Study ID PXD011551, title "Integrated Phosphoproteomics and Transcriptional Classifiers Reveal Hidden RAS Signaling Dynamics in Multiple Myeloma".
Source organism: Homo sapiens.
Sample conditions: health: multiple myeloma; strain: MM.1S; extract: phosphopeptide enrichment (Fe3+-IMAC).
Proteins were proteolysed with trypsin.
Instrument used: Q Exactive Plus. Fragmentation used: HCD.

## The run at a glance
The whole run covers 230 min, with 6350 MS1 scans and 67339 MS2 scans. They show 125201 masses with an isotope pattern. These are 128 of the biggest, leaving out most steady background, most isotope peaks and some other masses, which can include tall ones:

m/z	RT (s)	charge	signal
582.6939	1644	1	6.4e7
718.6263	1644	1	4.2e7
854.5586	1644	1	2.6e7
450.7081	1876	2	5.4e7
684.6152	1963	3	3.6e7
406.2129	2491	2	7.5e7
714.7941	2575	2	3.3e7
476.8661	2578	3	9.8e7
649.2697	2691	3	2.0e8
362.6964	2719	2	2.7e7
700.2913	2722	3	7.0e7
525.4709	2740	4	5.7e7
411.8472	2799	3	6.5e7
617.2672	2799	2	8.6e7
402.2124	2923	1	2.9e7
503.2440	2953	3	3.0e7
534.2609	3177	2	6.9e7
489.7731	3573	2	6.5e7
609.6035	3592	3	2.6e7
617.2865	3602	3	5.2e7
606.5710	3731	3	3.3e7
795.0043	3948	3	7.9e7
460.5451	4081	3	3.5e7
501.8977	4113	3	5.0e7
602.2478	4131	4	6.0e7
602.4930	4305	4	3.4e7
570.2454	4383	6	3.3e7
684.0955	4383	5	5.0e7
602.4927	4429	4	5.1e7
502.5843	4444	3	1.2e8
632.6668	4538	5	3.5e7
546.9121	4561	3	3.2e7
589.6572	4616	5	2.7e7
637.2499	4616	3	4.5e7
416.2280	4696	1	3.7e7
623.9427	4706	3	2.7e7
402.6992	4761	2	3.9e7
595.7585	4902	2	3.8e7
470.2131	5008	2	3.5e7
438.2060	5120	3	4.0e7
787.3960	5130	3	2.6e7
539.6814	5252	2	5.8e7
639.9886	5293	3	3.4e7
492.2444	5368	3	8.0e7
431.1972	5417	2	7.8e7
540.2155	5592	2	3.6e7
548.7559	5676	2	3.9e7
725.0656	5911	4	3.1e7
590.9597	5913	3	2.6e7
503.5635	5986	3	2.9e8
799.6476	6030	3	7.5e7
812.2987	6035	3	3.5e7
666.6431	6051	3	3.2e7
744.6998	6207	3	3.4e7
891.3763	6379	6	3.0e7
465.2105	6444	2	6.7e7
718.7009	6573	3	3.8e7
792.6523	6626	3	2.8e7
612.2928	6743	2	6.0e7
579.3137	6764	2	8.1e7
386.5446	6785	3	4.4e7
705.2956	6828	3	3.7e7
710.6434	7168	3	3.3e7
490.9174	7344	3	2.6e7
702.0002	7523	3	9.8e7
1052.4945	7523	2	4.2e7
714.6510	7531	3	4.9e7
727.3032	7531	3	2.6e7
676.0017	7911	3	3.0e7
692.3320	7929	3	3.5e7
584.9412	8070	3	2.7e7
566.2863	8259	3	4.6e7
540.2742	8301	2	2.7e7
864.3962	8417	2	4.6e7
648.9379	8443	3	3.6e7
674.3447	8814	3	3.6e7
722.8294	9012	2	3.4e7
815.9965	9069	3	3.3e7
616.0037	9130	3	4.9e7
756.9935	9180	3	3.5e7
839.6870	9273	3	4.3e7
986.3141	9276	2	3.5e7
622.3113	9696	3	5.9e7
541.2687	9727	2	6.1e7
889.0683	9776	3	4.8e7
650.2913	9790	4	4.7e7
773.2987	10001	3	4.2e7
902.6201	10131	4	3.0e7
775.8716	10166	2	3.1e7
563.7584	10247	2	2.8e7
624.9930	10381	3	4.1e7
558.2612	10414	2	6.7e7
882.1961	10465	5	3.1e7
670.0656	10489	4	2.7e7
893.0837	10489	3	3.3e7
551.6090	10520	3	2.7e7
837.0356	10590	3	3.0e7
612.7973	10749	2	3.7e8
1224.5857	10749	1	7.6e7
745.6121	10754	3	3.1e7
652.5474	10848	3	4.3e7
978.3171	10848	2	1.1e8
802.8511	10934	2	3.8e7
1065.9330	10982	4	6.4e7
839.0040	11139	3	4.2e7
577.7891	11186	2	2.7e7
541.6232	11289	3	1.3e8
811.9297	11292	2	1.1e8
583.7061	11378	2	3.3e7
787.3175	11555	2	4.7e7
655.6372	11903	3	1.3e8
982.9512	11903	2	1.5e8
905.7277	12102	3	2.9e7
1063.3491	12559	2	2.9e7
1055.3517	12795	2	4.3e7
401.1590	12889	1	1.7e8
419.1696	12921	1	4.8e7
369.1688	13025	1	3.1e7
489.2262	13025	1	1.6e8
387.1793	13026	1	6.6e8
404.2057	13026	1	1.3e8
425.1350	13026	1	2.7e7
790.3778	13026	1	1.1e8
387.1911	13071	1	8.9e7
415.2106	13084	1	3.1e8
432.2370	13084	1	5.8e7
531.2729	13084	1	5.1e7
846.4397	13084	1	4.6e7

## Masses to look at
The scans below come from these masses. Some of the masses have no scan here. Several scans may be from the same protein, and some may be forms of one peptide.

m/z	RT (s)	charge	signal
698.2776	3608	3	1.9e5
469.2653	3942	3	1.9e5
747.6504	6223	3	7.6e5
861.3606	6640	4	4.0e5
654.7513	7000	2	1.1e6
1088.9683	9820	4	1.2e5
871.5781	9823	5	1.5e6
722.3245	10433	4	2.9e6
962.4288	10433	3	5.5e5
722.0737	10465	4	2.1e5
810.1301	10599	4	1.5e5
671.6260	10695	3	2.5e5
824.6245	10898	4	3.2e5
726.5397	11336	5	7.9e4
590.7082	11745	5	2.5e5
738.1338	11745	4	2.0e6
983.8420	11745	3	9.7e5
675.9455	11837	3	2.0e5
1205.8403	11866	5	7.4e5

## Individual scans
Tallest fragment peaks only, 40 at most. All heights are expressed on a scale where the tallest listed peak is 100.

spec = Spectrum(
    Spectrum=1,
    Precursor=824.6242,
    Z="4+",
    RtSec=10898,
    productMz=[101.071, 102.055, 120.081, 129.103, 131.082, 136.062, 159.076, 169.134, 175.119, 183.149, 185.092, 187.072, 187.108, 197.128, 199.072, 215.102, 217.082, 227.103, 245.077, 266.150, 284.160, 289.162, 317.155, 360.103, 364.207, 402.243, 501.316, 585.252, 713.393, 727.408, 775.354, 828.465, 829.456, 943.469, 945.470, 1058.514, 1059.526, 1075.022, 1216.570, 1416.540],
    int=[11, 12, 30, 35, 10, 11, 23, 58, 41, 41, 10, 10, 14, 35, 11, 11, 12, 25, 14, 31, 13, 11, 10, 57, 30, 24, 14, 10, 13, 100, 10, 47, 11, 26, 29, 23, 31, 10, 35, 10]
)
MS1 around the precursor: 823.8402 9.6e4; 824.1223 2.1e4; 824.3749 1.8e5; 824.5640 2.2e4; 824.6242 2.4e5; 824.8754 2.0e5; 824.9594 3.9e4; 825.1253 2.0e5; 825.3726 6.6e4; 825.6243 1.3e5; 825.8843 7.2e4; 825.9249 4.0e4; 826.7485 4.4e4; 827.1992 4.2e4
Fragment assignments:
102.06,Imm-E
175.12,y1
187.11,a2
215.10,b2
266.15,int. PVS-H2O
284.16,int. PVS
289.16,y2
364.21,y6++
402.24,y3
501.32,y4
585.25,int. PVSADD
727.41,y6
828.47,y7
943.47,y8
1058.51,y9
1059.53,y9 13C
1216.57,y11
Sequence: VDGETAS(+79.97)DSESRAESAPLPVSADDTPEVLNR selected as M+1
How sure: 0.20
Other possibilities: VDGETASDSESRAES(+79.97)APLPVSADDTPEVLNR selected as M+1 (prob. 0.20); VDGETASDS(+79.97)ESRAESAPLPVSADDTPEVLNR selected as M+1 (prob. 0.15); VDGETASDSES(+79.97)RAESAPLPVSADDTPEVLNR selected as M+1 (prob. 0.15)
The doubt is over which residue is modified.
From: Phosphatidate cytidylyltransferase 2 (CDS2, O95674), if the peptide is right

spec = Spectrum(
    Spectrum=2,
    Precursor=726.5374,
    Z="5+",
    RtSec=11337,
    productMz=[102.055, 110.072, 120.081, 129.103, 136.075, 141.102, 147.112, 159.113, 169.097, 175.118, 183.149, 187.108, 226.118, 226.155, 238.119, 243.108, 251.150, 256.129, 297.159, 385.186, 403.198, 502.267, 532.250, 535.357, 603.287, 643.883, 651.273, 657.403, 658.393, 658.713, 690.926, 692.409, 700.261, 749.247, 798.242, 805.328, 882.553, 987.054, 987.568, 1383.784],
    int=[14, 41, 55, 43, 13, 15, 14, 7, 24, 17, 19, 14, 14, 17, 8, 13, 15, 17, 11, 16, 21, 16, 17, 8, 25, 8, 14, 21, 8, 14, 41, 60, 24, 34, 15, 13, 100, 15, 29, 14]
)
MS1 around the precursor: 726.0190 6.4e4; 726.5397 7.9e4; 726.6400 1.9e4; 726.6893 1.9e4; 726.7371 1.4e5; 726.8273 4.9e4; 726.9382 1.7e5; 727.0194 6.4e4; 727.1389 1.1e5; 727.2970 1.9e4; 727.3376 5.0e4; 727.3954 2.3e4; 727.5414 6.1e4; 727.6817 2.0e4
Fragment assignments:
102.06,Imm-E
110.07,Imm-H
120.08,Imm-F
141.10,int. PA-CO
169.10,int. PA
175.12,y1
226.16,int. PK
238.12,int. PAS-H2O
243.11,int. ANG
256.13,int. PAS
403.20,int. PASF
502.27,int. PASFV
643.88,y12++
657.40,y6
692.41,y13++
749.25,b13-H3PO4++
798.24,b13++
805.33,b22+++
882.55,y8
Sequence: RHDSS(+79.97)GS(+79.97)GHS(+79.97)AFEPLVANGVPASFVPKPGSLKR
How sure: 0.15
Other possibilities: RHDS(+79.97)S(+79.97)GSGHS(+79.97)AFEPLVANGVPASFVPKPGSLKR (prob. 0.15); RHDS(+79.97)SGS(+79.97)GHS(+79.97)AFEPLVANGVPASFVPKPGSLKR (prob. 0.15); RHDS(+79.97)S(+79.97)GS(+79.97)GHSAFEPLVANGVPASFVPKPGSLKR (prob. 0.10)
The doubt is over which residue is modified.
From: Nuclear envelope pore membrane protein POM 121 (POM121, Q96HA1), if the peptide is right

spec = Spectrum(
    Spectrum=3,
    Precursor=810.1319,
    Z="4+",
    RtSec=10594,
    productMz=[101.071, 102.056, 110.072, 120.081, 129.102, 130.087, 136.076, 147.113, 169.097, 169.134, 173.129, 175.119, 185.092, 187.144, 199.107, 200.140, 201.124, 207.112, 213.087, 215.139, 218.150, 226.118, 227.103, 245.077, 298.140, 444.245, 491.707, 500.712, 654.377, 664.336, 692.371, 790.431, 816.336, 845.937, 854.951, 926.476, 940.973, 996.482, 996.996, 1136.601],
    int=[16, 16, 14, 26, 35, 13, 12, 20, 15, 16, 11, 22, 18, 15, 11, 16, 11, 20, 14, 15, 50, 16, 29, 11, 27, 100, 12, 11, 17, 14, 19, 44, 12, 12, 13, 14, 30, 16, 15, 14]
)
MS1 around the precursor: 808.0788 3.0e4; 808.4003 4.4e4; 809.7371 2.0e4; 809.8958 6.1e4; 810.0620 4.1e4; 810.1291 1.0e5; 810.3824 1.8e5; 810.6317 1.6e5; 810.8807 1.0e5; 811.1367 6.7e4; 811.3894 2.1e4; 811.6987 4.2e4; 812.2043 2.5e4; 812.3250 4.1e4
Fragment assignments:
101.07,Imm-Q
102.06,Imm-E
110.07,Imm-H
120.08,Imm-F
129.10,y1-H2O
130.09,y1-NH3
136.08,Imm-Y
147.11,y1
187.14,int. LT-CO
199.11,int. EP-CO
200.14,y2-H2O
201.12,y2-NH3
215.14,int. LT
218.15,y2
226.12,int. QP
227.10,int. EP
245.08,int. DE
298.14,int. PEA
444.25,y4
654.38,y6
692.37,y12++
790.43,y14++
816.34,b7-H3PO4
854.95,y15++
940.97,y17++
Sequence: S(+79.97)FSM(+15.99)HDLTTIQGDEPVGQRPYQPLPEAK
How sure: 0.40
Other possibilities: SFS(+79.97)M(+15.99)HDLTTIQGDEPVGQRPYQPLPEAK (prob. 0.35); SFSM(+15.99)HDLTT(+79.97)IQGDEPVGQRPYQPLPEAK (prob. 0.05); SFSM(+15.99)HDLT(+79.97)TIQGDEPVGQRPYQPLPEAK (prob. 0.05)
The doubt is over which residue is modified.
From: Receptor expression-enhancing protein 3 (REEP3, Q6NUK4)

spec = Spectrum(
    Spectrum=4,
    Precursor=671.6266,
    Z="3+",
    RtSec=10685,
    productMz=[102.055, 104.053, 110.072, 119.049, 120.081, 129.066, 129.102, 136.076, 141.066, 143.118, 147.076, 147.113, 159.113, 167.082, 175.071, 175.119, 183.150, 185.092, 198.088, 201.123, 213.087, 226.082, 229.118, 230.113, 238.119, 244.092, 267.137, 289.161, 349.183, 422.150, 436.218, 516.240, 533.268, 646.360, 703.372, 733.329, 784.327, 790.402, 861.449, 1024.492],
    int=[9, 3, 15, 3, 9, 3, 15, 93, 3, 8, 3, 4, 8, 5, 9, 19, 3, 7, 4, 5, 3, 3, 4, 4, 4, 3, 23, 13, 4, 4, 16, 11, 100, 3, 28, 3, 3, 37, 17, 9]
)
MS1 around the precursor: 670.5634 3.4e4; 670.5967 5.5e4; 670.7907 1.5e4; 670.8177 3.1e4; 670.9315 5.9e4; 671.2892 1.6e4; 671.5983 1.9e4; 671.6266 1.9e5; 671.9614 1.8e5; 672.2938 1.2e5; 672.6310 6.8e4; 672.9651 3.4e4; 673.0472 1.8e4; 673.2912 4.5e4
Fragment assignments:
104.05,Imm-M
129.07,int. GA
136.08,Imm-Y
147.08,a2
167.08,int. PS-H2O
175.07,b2
175.12,y1
185.09,int. PS
230.11,int. TGA
244.09,b3-H2O
267.14,y5++
349.18,y3
436.22,y4
516.24,y5-NH3
533.27,y5
646.36,y6
703.37,y7
790.40,y8
861.45,y9
1024.49,y10
Sequence: SSSMSS(+79.97)LTGAYASGIPSSSR
How sure: 0.30
Other possibilities: SSS(+79.97)MSSLTGAYASGIPSSSR (prob. 0.25); SSSMS(+79.97)SLTGAYASGIPSSSR (prob. 0.25); SSSMSSLT(+79.97)GAYASGIPSSSR (prob. 0.15)
The doubt is over which residue is modified.
From: Nuclear envelope pore membrane protein POM 121 (POM121, Q96HA1)

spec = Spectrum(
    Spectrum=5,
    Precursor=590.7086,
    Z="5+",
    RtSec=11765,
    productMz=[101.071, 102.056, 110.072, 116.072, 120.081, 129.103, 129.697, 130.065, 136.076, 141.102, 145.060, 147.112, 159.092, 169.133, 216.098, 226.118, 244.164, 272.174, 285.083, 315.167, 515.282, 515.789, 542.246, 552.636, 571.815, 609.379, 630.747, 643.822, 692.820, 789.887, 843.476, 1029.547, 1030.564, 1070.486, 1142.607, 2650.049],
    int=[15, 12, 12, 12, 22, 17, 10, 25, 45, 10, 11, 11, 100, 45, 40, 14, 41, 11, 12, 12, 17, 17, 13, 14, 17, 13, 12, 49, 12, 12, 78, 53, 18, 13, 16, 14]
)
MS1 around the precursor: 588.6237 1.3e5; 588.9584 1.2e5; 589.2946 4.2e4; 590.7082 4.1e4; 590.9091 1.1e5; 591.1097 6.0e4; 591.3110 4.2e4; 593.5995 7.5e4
Fragment assignments:
101.07,Imm-Q
102.06,Imm-E
129.10,y1-H2O
136.08,Imm-Y
145.06,int. SG
147.11,y1
159.09,Imm-W
216.10,int. SGA
226.12,int. QP
244.16,y2
315.17,int. VSGA
515.28,b8++
571.82,b9++
609.38,b5
643.82,y13-H3PO4++
692.82,y13++
843.48,b7
1029.55,b8
1070.49,y9
1142.61,y11-H3PO4
Sequence: LIRPEYAWIVQPVSGAVYDRPGAS(+79.97)PK
How sure: 0.85
From: Nuclear pore complex protein Nup160 (NUP160, Q12769)

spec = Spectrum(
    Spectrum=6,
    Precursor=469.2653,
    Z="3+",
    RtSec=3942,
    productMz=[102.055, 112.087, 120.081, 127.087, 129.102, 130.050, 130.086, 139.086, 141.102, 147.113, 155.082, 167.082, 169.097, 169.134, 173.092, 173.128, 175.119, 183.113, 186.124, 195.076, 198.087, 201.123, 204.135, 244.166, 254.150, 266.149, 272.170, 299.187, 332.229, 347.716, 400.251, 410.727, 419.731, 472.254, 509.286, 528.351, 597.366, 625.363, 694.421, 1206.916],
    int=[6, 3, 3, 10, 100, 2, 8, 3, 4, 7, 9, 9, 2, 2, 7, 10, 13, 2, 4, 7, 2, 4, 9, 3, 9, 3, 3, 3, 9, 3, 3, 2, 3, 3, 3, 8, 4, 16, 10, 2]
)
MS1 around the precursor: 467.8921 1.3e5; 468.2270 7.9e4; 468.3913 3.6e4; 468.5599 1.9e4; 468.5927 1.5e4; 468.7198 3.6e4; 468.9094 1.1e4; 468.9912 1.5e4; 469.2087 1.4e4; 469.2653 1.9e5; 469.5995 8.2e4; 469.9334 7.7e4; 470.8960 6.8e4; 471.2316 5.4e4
Fragment assignments:
129.10,y1-H2O
130.09,y1-NH3
147.11,y1
186.12,y2-H2O
204.14,y2
299.19,y6-H2O++
332.23,y3
347.72,y7-H2O++
528.35,y5
597.37,y6-H2O
694.42,y7-H2O
Sequence: LKAT(+79.97)VTPSPVKGK
How sure: 0.85
From: Nuclear ubiquitous casein and cyclin-dependent kinase substrate 1 (NUCKS1, Q9H1E3)

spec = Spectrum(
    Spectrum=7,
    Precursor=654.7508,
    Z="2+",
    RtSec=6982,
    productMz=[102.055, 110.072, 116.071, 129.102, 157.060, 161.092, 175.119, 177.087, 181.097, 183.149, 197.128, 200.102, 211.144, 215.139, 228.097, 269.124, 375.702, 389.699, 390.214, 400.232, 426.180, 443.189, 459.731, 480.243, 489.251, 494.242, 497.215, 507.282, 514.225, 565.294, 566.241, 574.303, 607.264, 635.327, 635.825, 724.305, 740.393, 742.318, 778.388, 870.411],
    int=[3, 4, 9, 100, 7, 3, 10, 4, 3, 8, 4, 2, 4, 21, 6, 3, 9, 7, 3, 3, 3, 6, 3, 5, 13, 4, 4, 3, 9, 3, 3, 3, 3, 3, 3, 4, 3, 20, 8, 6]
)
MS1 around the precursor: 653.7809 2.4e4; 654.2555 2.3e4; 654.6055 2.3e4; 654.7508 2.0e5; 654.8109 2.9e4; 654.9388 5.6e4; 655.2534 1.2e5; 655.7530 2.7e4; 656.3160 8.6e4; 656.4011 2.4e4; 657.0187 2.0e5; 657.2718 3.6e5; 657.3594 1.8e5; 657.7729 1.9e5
Fragment assignments: no assignments
Sequence: no confident match

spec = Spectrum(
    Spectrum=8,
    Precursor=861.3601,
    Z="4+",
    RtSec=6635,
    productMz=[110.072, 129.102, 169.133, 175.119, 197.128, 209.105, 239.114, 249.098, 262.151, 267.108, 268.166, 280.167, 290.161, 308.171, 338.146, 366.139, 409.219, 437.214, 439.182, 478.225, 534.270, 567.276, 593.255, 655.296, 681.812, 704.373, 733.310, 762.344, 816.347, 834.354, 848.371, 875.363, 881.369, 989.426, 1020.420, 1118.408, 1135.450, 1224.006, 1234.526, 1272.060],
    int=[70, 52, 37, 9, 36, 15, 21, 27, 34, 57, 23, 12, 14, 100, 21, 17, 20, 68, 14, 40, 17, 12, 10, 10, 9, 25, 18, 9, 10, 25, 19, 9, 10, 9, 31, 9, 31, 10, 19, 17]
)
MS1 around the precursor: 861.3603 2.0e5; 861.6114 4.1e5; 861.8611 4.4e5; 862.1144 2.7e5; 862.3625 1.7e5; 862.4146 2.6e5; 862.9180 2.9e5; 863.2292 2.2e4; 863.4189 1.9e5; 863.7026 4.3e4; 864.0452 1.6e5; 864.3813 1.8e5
Fragment assignments:
110.07,Imm-H
169.13,int. PV-CO
175.12,y1
197.13,int. PV
209.11,int. AH
239.11,int. HE-CO
249.10,int. HE-H2O
262.15,y2
267.11,int. HE
268.17,int. PVA
290.16,b3-H2O
308.17,b3
338.15,int. AHE
409.22,a4
437.21,b4
439.18,int. PPED
478.23,y4
534.27,b5
567.28,int. PPEDK
593.26,y5
681.81,y13-H3PO4++
704.37,b7
733.31,y7-H3PO4
834.35,y8-H3PO4
848.37,b15++
1020.42,y10-H3PO4
1118.41,y10
1135.45,y11-H3PO4
1224.01,y22-H3PO4++
1234.53,y12-H3PO4
Sequence: VAHEPVAPPEDKES(+79.97)ESEAKVDGETAS(+79.97)DSESR
How sure: 0.65
Other possibilities: VAHEPVAPPEDKESES(+79.97)EAKVDGETAS(+79.97)DSESR (prob. 0.30)
The doubt is over which residue is modified.
From: Phosphatidate cytidylyltransferase 2 (CDS2, O95674)

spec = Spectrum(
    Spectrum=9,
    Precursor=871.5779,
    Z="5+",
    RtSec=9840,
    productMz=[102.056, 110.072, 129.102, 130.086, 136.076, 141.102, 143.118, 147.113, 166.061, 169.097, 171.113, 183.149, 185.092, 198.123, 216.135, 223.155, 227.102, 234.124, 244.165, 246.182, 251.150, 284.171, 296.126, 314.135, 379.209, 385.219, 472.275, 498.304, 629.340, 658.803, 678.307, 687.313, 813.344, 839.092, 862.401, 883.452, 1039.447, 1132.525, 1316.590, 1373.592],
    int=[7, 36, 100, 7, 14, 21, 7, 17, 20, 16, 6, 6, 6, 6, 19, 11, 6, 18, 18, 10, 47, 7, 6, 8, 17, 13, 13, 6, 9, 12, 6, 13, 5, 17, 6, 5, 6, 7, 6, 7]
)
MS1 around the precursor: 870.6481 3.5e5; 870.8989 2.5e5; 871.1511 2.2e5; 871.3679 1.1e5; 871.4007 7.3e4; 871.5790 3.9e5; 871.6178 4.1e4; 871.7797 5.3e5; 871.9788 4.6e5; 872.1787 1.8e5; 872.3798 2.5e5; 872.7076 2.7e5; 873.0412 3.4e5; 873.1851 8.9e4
Fragment assignments:
102.06,Imm-E
110.07,Imm-H
129.10,y1-H2O
130.09,y1-NH3
136.08,Imm-Y
147.11,y1
198.12,b2-H2O
216.14,b2
284.17,y2
296.13,int. PSE-H2O
314.14,int. PSE
385.22,y3
498.30,y4
629.34,y5
658.80,y11-H3PO4++
687.31,y12-H3PO4++
1132.53,b12
1316.59,y11-H3PO4
Sequence: SKPAPSESAGYGIPLKDGDEKT(+79.97)DEEAEGPYS(+79.97)DNEMLTHK selected as M+1
How sure: 0.25
Other possibilities: SKPAPS(+79.97)ESAGYGIPLKDGDEKTDEEAEGPYS(+79.97)DNEMLTHK selected as M+1 (prob. 0.15); SKPAPSES(+79.97)AGYGIPLKDGDEKTDEEAEGPYS(+79.97)DNEMLTHK selected as M+1 (prob. 0.10); SKPAPSESAGY(+79.97)GIPLKDGDEKTDEEAEGPYS(+79.97)DNEMLTHK selected as M+1 (prob. 0.05)
The doubt is over which residue is modified.
From: Receptor expression-enhancing protein 3 (REEP3, Q6NUK4), if the peptide is right

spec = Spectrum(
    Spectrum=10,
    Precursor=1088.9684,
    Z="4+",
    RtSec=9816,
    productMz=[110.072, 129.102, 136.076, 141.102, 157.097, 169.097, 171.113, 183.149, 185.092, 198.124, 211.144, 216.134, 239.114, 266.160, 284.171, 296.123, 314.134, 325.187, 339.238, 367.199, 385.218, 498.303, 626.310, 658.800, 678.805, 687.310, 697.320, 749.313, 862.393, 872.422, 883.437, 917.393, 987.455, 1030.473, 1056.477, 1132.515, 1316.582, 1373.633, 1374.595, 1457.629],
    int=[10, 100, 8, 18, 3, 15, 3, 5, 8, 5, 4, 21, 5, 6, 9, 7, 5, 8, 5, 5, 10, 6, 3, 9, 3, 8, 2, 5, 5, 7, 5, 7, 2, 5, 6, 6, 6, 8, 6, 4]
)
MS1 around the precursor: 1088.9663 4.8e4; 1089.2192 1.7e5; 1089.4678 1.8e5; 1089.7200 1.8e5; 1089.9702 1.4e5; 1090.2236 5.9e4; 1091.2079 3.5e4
Fragment assignments:
110.07,Imm-H
129.10,y1-H2O
136.08,Imm-Y
157.10,b3++
198.12,b2-H2O
216.13,b2
266.16,y2-H2O
284.17,y2
296.12,int. PSE-H2O
314.13,int. PSE
339.24,int. PLK
367.20,b4-NH3
385.22,y3
498.30,y4
626.31,int. PLKDGD
658.80,y11-H3PO4++
687.31,y12-H3PO4++
872.42,y7
987.46,y8
1056.48,y9-H3PO4
1132.52,b12
1316.58,y11-H3PO4
1373.63,y12-H3PO4
Sequence: SKPAPSESAGYGIPLKDGDEKT(+79.97)DEEAEGPYS(+79.97)DNEMLTHK
How sure: 0.35
Other possibilities: SKPAPS(+79.97)ESAGYGIPLKDGDEKTDEEAEGPYS(+79.97)DNEMLTHK (prob. 0.20); SKPAPSES(+79.97)AGYGIPLKDGDEKTDEEAEGPYS(+79.97)DNEMLTHK (prob. 0.20); SKPAPSESAGY(+79.97)GIPLKDGDEKTDEEAEGPYS(+79.97)DNEMLTHK (prob. 0.15)
The doubt is over which residue is modified.
From: Receptor expression-enhancing protein 3 (REEP3, Q6NUK4)

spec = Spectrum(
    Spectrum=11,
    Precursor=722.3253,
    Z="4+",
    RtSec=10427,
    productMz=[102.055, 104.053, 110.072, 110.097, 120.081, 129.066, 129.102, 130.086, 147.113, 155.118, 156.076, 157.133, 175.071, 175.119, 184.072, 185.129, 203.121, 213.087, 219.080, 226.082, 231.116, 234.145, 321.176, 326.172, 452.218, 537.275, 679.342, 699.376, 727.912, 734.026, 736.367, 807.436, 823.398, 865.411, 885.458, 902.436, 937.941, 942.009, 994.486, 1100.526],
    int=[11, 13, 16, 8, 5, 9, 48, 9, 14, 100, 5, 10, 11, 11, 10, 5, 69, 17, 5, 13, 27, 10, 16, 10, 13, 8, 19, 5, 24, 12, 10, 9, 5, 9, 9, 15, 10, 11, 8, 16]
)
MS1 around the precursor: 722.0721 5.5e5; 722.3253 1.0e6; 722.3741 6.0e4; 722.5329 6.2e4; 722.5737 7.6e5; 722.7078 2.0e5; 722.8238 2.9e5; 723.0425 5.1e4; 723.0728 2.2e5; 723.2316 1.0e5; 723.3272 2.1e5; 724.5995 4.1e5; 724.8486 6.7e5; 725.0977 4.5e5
Fragment assignments:
102.06,Imm-E
104.05,Imm-M
110.07,Imm-H
129.07,int. AG
129.10,y1-H2O
130.09,y1-NH3
147.11,y1
157.13,int. LA-CO
175.07,int. SS
185.13,int. LA
203.12,a2
213.09,int. PD
219.08,int. MS
231.12,b2
234.15,y2
321.18,y3
326.17,int. PDL
452.22,y4
679.34,y6
734.03,y21+++
807.44,y7
823.40,y15++
865.41,y16-NH3++
902.44,y17++
937.94,y18++
994.49,y19++
1100.53,y21++
Sequence: VMSS(+79.97)SNPDLAGTHSAADEEVKNIMSSK selected as M+1
How sure: 0.35
Other possibilities: VMS(+79.97)SSNPDLAGTHSAADEEVKNIMSSK selected as M+1 (prob. 0.30); VMSSS(+79.97)NPDLAGTHSAADEEVKNIMSSK selected as M+1 (prob. 0.25)
The doubt is over which residue is modified.
From: Dedicator of cytokinesis protein 8 (DOCK8, Q8NF50)

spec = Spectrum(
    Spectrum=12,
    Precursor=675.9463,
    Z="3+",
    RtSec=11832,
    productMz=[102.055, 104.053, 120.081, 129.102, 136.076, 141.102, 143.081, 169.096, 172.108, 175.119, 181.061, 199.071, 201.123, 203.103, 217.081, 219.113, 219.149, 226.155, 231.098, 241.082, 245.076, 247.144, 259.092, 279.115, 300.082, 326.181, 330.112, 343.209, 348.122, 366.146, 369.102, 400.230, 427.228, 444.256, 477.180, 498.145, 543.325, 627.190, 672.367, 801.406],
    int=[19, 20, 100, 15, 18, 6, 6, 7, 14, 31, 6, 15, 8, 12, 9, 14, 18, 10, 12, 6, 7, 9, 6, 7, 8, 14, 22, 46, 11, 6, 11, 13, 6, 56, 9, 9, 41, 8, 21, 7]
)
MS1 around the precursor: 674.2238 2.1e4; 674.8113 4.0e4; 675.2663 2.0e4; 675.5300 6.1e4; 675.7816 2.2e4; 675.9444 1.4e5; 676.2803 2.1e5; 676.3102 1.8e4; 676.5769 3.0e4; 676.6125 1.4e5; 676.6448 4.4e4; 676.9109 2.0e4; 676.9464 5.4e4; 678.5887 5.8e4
Fragment assignments:
102.06,a1
104.05,Imm-M
120.08,Imm-F
141.10,int. PA-CO
169.10,int. PA
172.11,y3++
175.12,y1
199.07,b2-H2O
201.12,int. VT
217.08,b2
219.15,int. FV-CO
231.10,int. EE-CO
241.08,int. EE-H2O
245.08,int. DE
247.14,int. FV
259.09,int. EE
279.12,int. MF
326.18,y3-NH3
330.11,b3-H2O
343.21,y3
348.12,b3
366.15,int. SMF
427.23,y4-NH3
444.26,y4
477.18,b4-H2O
543.33,y5
672.37,y6
801.41,y7
Sequence: ESMFVFS(+79.97)SDDEEVTPAR
How sure: 0.55
Other possibilities: ESMFVFSS(+79.97)DDEEVTPAR (prob. 0.45)
The doubt is over which residue is modified.
From: Sestrin-1 (SESN1, Q9Y6P5)

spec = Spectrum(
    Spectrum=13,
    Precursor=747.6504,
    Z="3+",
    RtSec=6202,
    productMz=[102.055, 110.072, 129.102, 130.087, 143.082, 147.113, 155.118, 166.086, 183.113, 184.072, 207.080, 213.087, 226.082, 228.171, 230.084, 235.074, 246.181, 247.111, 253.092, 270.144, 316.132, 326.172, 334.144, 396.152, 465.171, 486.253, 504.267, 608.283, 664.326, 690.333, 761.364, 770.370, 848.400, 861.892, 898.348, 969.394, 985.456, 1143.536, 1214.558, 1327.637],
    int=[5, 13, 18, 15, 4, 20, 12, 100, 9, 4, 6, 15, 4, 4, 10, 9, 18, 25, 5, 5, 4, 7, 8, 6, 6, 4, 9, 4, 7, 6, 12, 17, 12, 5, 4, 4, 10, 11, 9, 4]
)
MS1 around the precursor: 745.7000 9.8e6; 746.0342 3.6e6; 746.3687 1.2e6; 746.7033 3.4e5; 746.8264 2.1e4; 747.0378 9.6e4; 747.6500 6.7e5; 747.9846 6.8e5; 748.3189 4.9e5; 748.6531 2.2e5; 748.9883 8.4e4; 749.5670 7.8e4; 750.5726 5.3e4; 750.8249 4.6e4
Fragment assignments:
102.06,Imm-E
110.07,Imm-H
129.10,y1-H2O
130.09,y1-NH3
143.08,int. AA
147.11,y1
183.11,b2-CH4SO
207.08,int. M(+15.99)S-CO
213.09,int. PD
228.17,y2-H2O
235.07,int. M(+15.99)S
246.18,y2
247.11,b2
270.14,b3-CH4SO
316.13,b3-H2O
326.17,int. PDL
334.14,b3
486.25,y4-H2O
504.27,y4
664.33,y13++
690.33,y6
761.36,y7
770.37,y15++
848.40,y8
861.89,y17-H3PO4++
985.46,y9
1143.54,y11
1214.56,y12
1327.64,y13
Sequence: VM(+15.99)SSS(+79.97)NPDLAGTHSAADEEVK
How sure: 0.70
Other possibilities: VM(+15.99)SS(+79.97)SNPDLAGTHSAADEEVK (prob. 0.15); VM(+15.99)S(+79.97)SSNPDLAGTHSAADEEVK (prob. 0.10)
The doubt is over which residue is modified.
From: Dedicator of cytokinesis protein 8 (DOCK8, Q8NF50)

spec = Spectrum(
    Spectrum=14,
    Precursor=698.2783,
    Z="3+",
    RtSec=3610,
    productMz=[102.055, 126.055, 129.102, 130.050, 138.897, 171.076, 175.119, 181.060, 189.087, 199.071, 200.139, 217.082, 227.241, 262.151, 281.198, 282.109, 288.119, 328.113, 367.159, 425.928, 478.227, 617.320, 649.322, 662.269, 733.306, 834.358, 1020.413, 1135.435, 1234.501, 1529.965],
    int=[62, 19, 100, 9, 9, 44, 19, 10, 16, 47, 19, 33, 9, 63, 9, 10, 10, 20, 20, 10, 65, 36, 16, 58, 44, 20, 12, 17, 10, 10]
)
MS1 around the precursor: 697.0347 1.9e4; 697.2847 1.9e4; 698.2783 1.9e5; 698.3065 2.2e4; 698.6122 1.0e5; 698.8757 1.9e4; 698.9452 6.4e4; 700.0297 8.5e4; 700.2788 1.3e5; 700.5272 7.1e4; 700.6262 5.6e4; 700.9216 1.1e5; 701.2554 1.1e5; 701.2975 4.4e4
Fragment assignments:
102.06,a1
175.12,y1
189.09,a2
199.07,b2-H2O
200.14,int. AK
217.08,b2
262.15,y2
288.12,int. SEA
328.11,b3-H2O
367.16,y7-H3PO4++
478.23,y4
662.27,y6-H3PO4
733.31,y7-H3PO4
834.36,y8-H3PO4
1020.41,y10-H3PO4
1135.44,y11-H3PO4
1234.50,y12-H3PO4
Sequence: ESESEAKVDGETAS(+79.97)DSESR
How sure: 0.99
From: Phosphatidate cytidylyltransferase 2 (CDS2, O95674)

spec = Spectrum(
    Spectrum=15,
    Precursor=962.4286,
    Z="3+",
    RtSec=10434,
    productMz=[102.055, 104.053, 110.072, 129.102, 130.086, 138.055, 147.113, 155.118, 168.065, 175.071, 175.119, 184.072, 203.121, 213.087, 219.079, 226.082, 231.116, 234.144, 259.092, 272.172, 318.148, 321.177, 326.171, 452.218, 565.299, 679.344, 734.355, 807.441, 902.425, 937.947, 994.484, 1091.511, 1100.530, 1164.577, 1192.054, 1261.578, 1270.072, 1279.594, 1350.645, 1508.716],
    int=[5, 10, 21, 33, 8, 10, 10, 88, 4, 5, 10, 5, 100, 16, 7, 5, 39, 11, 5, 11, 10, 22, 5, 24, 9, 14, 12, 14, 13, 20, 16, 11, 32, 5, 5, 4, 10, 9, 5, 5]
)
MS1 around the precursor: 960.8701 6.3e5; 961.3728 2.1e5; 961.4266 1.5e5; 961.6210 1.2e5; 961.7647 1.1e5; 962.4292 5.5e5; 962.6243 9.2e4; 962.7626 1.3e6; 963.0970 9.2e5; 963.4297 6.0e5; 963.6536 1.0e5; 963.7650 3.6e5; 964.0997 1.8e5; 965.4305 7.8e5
Fragment assignments:
102.06,Imm-E
104.05,Imm-M
110.07,Imm-H
129.10,y1-H2O
130.09,y1-NH3
147.11,y1
175.07,int. SS
203.12,a2
213.09,int. PD
219.08,int. MS
231.12,b2
234.14,y2
259.09,int. EE
318.15,b3
321.18,y3
326.17,int. PDL
452.22,y4
565.30,y5
679.34,y6
807.44,y7
902.43,y17++
937.95,y18++
994.48,y19++
1091.51,y21-H2O++
1100.53,y21++
1164.58,y10
1192.05,y23-H3PO4++
1279.59,y11
1350.65,y12
1508.72,y14
Sequence: VMSSS(+79.97)NPDLAGTHSAADEEVKNIMSSK
How sure: 0.70
Other possibilities: VMSS(+79.97)SNPDLAGTHSAADEEVKNIMSSK (prob. 0.25)
The doubt is over which residue is modified.
From: Dedicator of cytokinesis protein 8 (DOCK8, Q8NF50)

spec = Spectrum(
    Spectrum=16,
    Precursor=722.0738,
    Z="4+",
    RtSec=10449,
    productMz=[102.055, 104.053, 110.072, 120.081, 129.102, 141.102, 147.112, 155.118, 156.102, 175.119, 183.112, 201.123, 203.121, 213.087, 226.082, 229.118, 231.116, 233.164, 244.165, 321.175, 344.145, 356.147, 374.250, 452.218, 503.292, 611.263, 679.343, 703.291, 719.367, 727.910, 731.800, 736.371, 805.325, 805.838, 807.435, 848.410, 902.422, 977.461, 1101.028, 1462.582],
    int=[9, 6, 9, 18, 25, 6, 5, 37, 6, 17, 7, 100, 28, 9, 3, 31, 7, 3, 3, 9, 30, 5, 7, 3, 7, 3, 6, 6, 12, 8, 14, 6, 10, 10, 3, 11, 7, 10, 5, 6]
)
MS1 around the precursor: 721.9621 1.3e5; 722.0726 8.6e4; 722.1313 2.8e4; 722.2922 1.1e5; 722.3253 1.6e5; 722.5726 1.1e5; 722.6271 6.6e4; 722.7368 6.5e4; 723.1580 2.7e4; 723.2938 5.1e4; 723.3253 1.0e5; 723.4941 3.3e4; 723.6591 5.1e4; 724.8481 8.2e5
Fragment assignments:
102.06,Imm-E
104.05,Imm-M
110.07,Imm-H
129.10,y1-H2O
147.11,y1
203.12,a2
231.12,b2
321.18,y3
452.22,y4
679.34,y6
807.44,y7
902.42,y17++
Sequence: VMSSS(+79.97)NPDLAGTHSAADEEVKNIMSSK
How sure: 0.30
Other possibilities: VMSS(+79.97)SNPDLAGTHSAADEEVKNIMSSK (prob. 0.30); VMS(+79.97)SSNPDLAGTHSAADEEVKNIMSSK (prob. 0.25)
The doubt is over which residue is modified.
From: Dedicator of cytokinesis protein 8 (DOCK8, Q8NF50)

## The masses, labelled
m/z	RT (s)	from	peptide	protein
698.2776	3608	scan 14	ESESEAKVDGETAS(+79.97)DSESR	CDS2
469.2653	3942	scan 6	LKAT(+79.97)VTPSPVKGK	NUCKS1
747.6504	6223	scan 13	VM(+15.99)SSS(+79.97)NPDLAGTHSAADEEVK (site uncertain)	DOCK8
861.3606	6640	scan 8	VAHEPVAPPEDKES(+79.97)ESEAKVDGETAS(+79.97)DSESR (site uncertain)	CDS2
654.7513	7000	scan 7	unknown	-
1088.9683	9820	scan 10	SKPAPSESAGYGIPLKDGDEKT(+79.97)DEEAEGPYS(+79.97)DNEMLTHK (site uncertain)	REEP3
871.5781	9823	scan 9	SKPAPSESAGYGIPLKDGDEKT(+79.97)DEEAEGPYS(+79.97)DNEMLTHK selected as M+1 (only a guess)	REEP3, if the peptide is right
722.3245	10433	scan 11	VMSS(+79.97)SNPDLAGTHSAADEEVKNIMSSK selected as M+1 (site uncertain)	DOCK8
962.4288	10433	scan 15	VMSSS(+79.97)NPDLAGTHSAADEEVKNIMSSK (site uncertain)	DOCK8
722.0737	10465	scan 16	VMSSS(+79.97)NPDLAGTHSAADEEVKNIMSSK (site uncertain)	DOCK8
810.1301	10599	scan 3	S(+79.97)FSM(+15.99)HDLTTIQGDEPVGQRPYQPLPEAK (site uncertain)	REEP3
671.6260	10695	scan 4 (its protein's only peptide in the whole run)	SSSMSS(+79.97)LTGAYASGIPSSSR (site uncertain)	POM121 (rests on one peptide)
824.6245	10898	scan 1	VDGETAS(+79.97)DSESRAESAPLPVSADDTPEVLNR selected as M+1 (only a guess)	CDS2, if the peptide is right
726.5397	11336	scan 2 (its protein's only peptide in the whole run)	RHDSS(+79.97)GS(+79.97)GHS(+79.97)AFEPLVANGVPASFVPKPGSLKR (only a guess)	POM121, if the peptide is right (rests on one peptide)
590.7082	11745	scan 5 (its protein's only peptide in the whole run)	LIRPEYAWIVQPVSGAVYDRPGAS(+79.97)PK	NUP160 (rests on one peptide)
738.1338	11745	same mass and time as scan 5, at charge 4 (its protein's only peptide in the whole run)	LIRPEYAWIVQPVSGAVYDRPGAS(+79.97)PK	NUP160 (rests on one peptide)
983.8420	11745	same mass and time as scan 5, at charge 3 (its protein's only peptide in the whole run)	LIRPEYAWIVQPVSGAVYDRPGAS(+79.97)PK	NUP160 (rests on one peptide)
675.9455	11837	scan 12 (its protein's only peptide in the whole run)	ESMFVFS(+79.97)SDDEEVTPAR (site uncertain)	SESN1 (rests on one peptide)
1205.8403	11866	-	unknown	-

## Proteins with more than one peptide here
- Scans 3 and 10: 2 peptides of Receptor expression-enhancing protein 3 (REEP3, Q6NUK4). These scans cover residues 150-177 and 180-218 of its 255 residues. Scan 9 may belong here too.
- Scans 8 and 14: 2 peptides of Phosphatidate cytidylyltransferase 2 (CDS2, O95674). These scans cover residues 8-38 of its 445 residues. Scan 1 may belong here too.
- Scans 11, 13, 15 and 16: 2 peptides of Dedicator of cytokinesis protein 8 (DOCK8, Q8NF50). These scans cover residues 900-926 of its 2099 residues.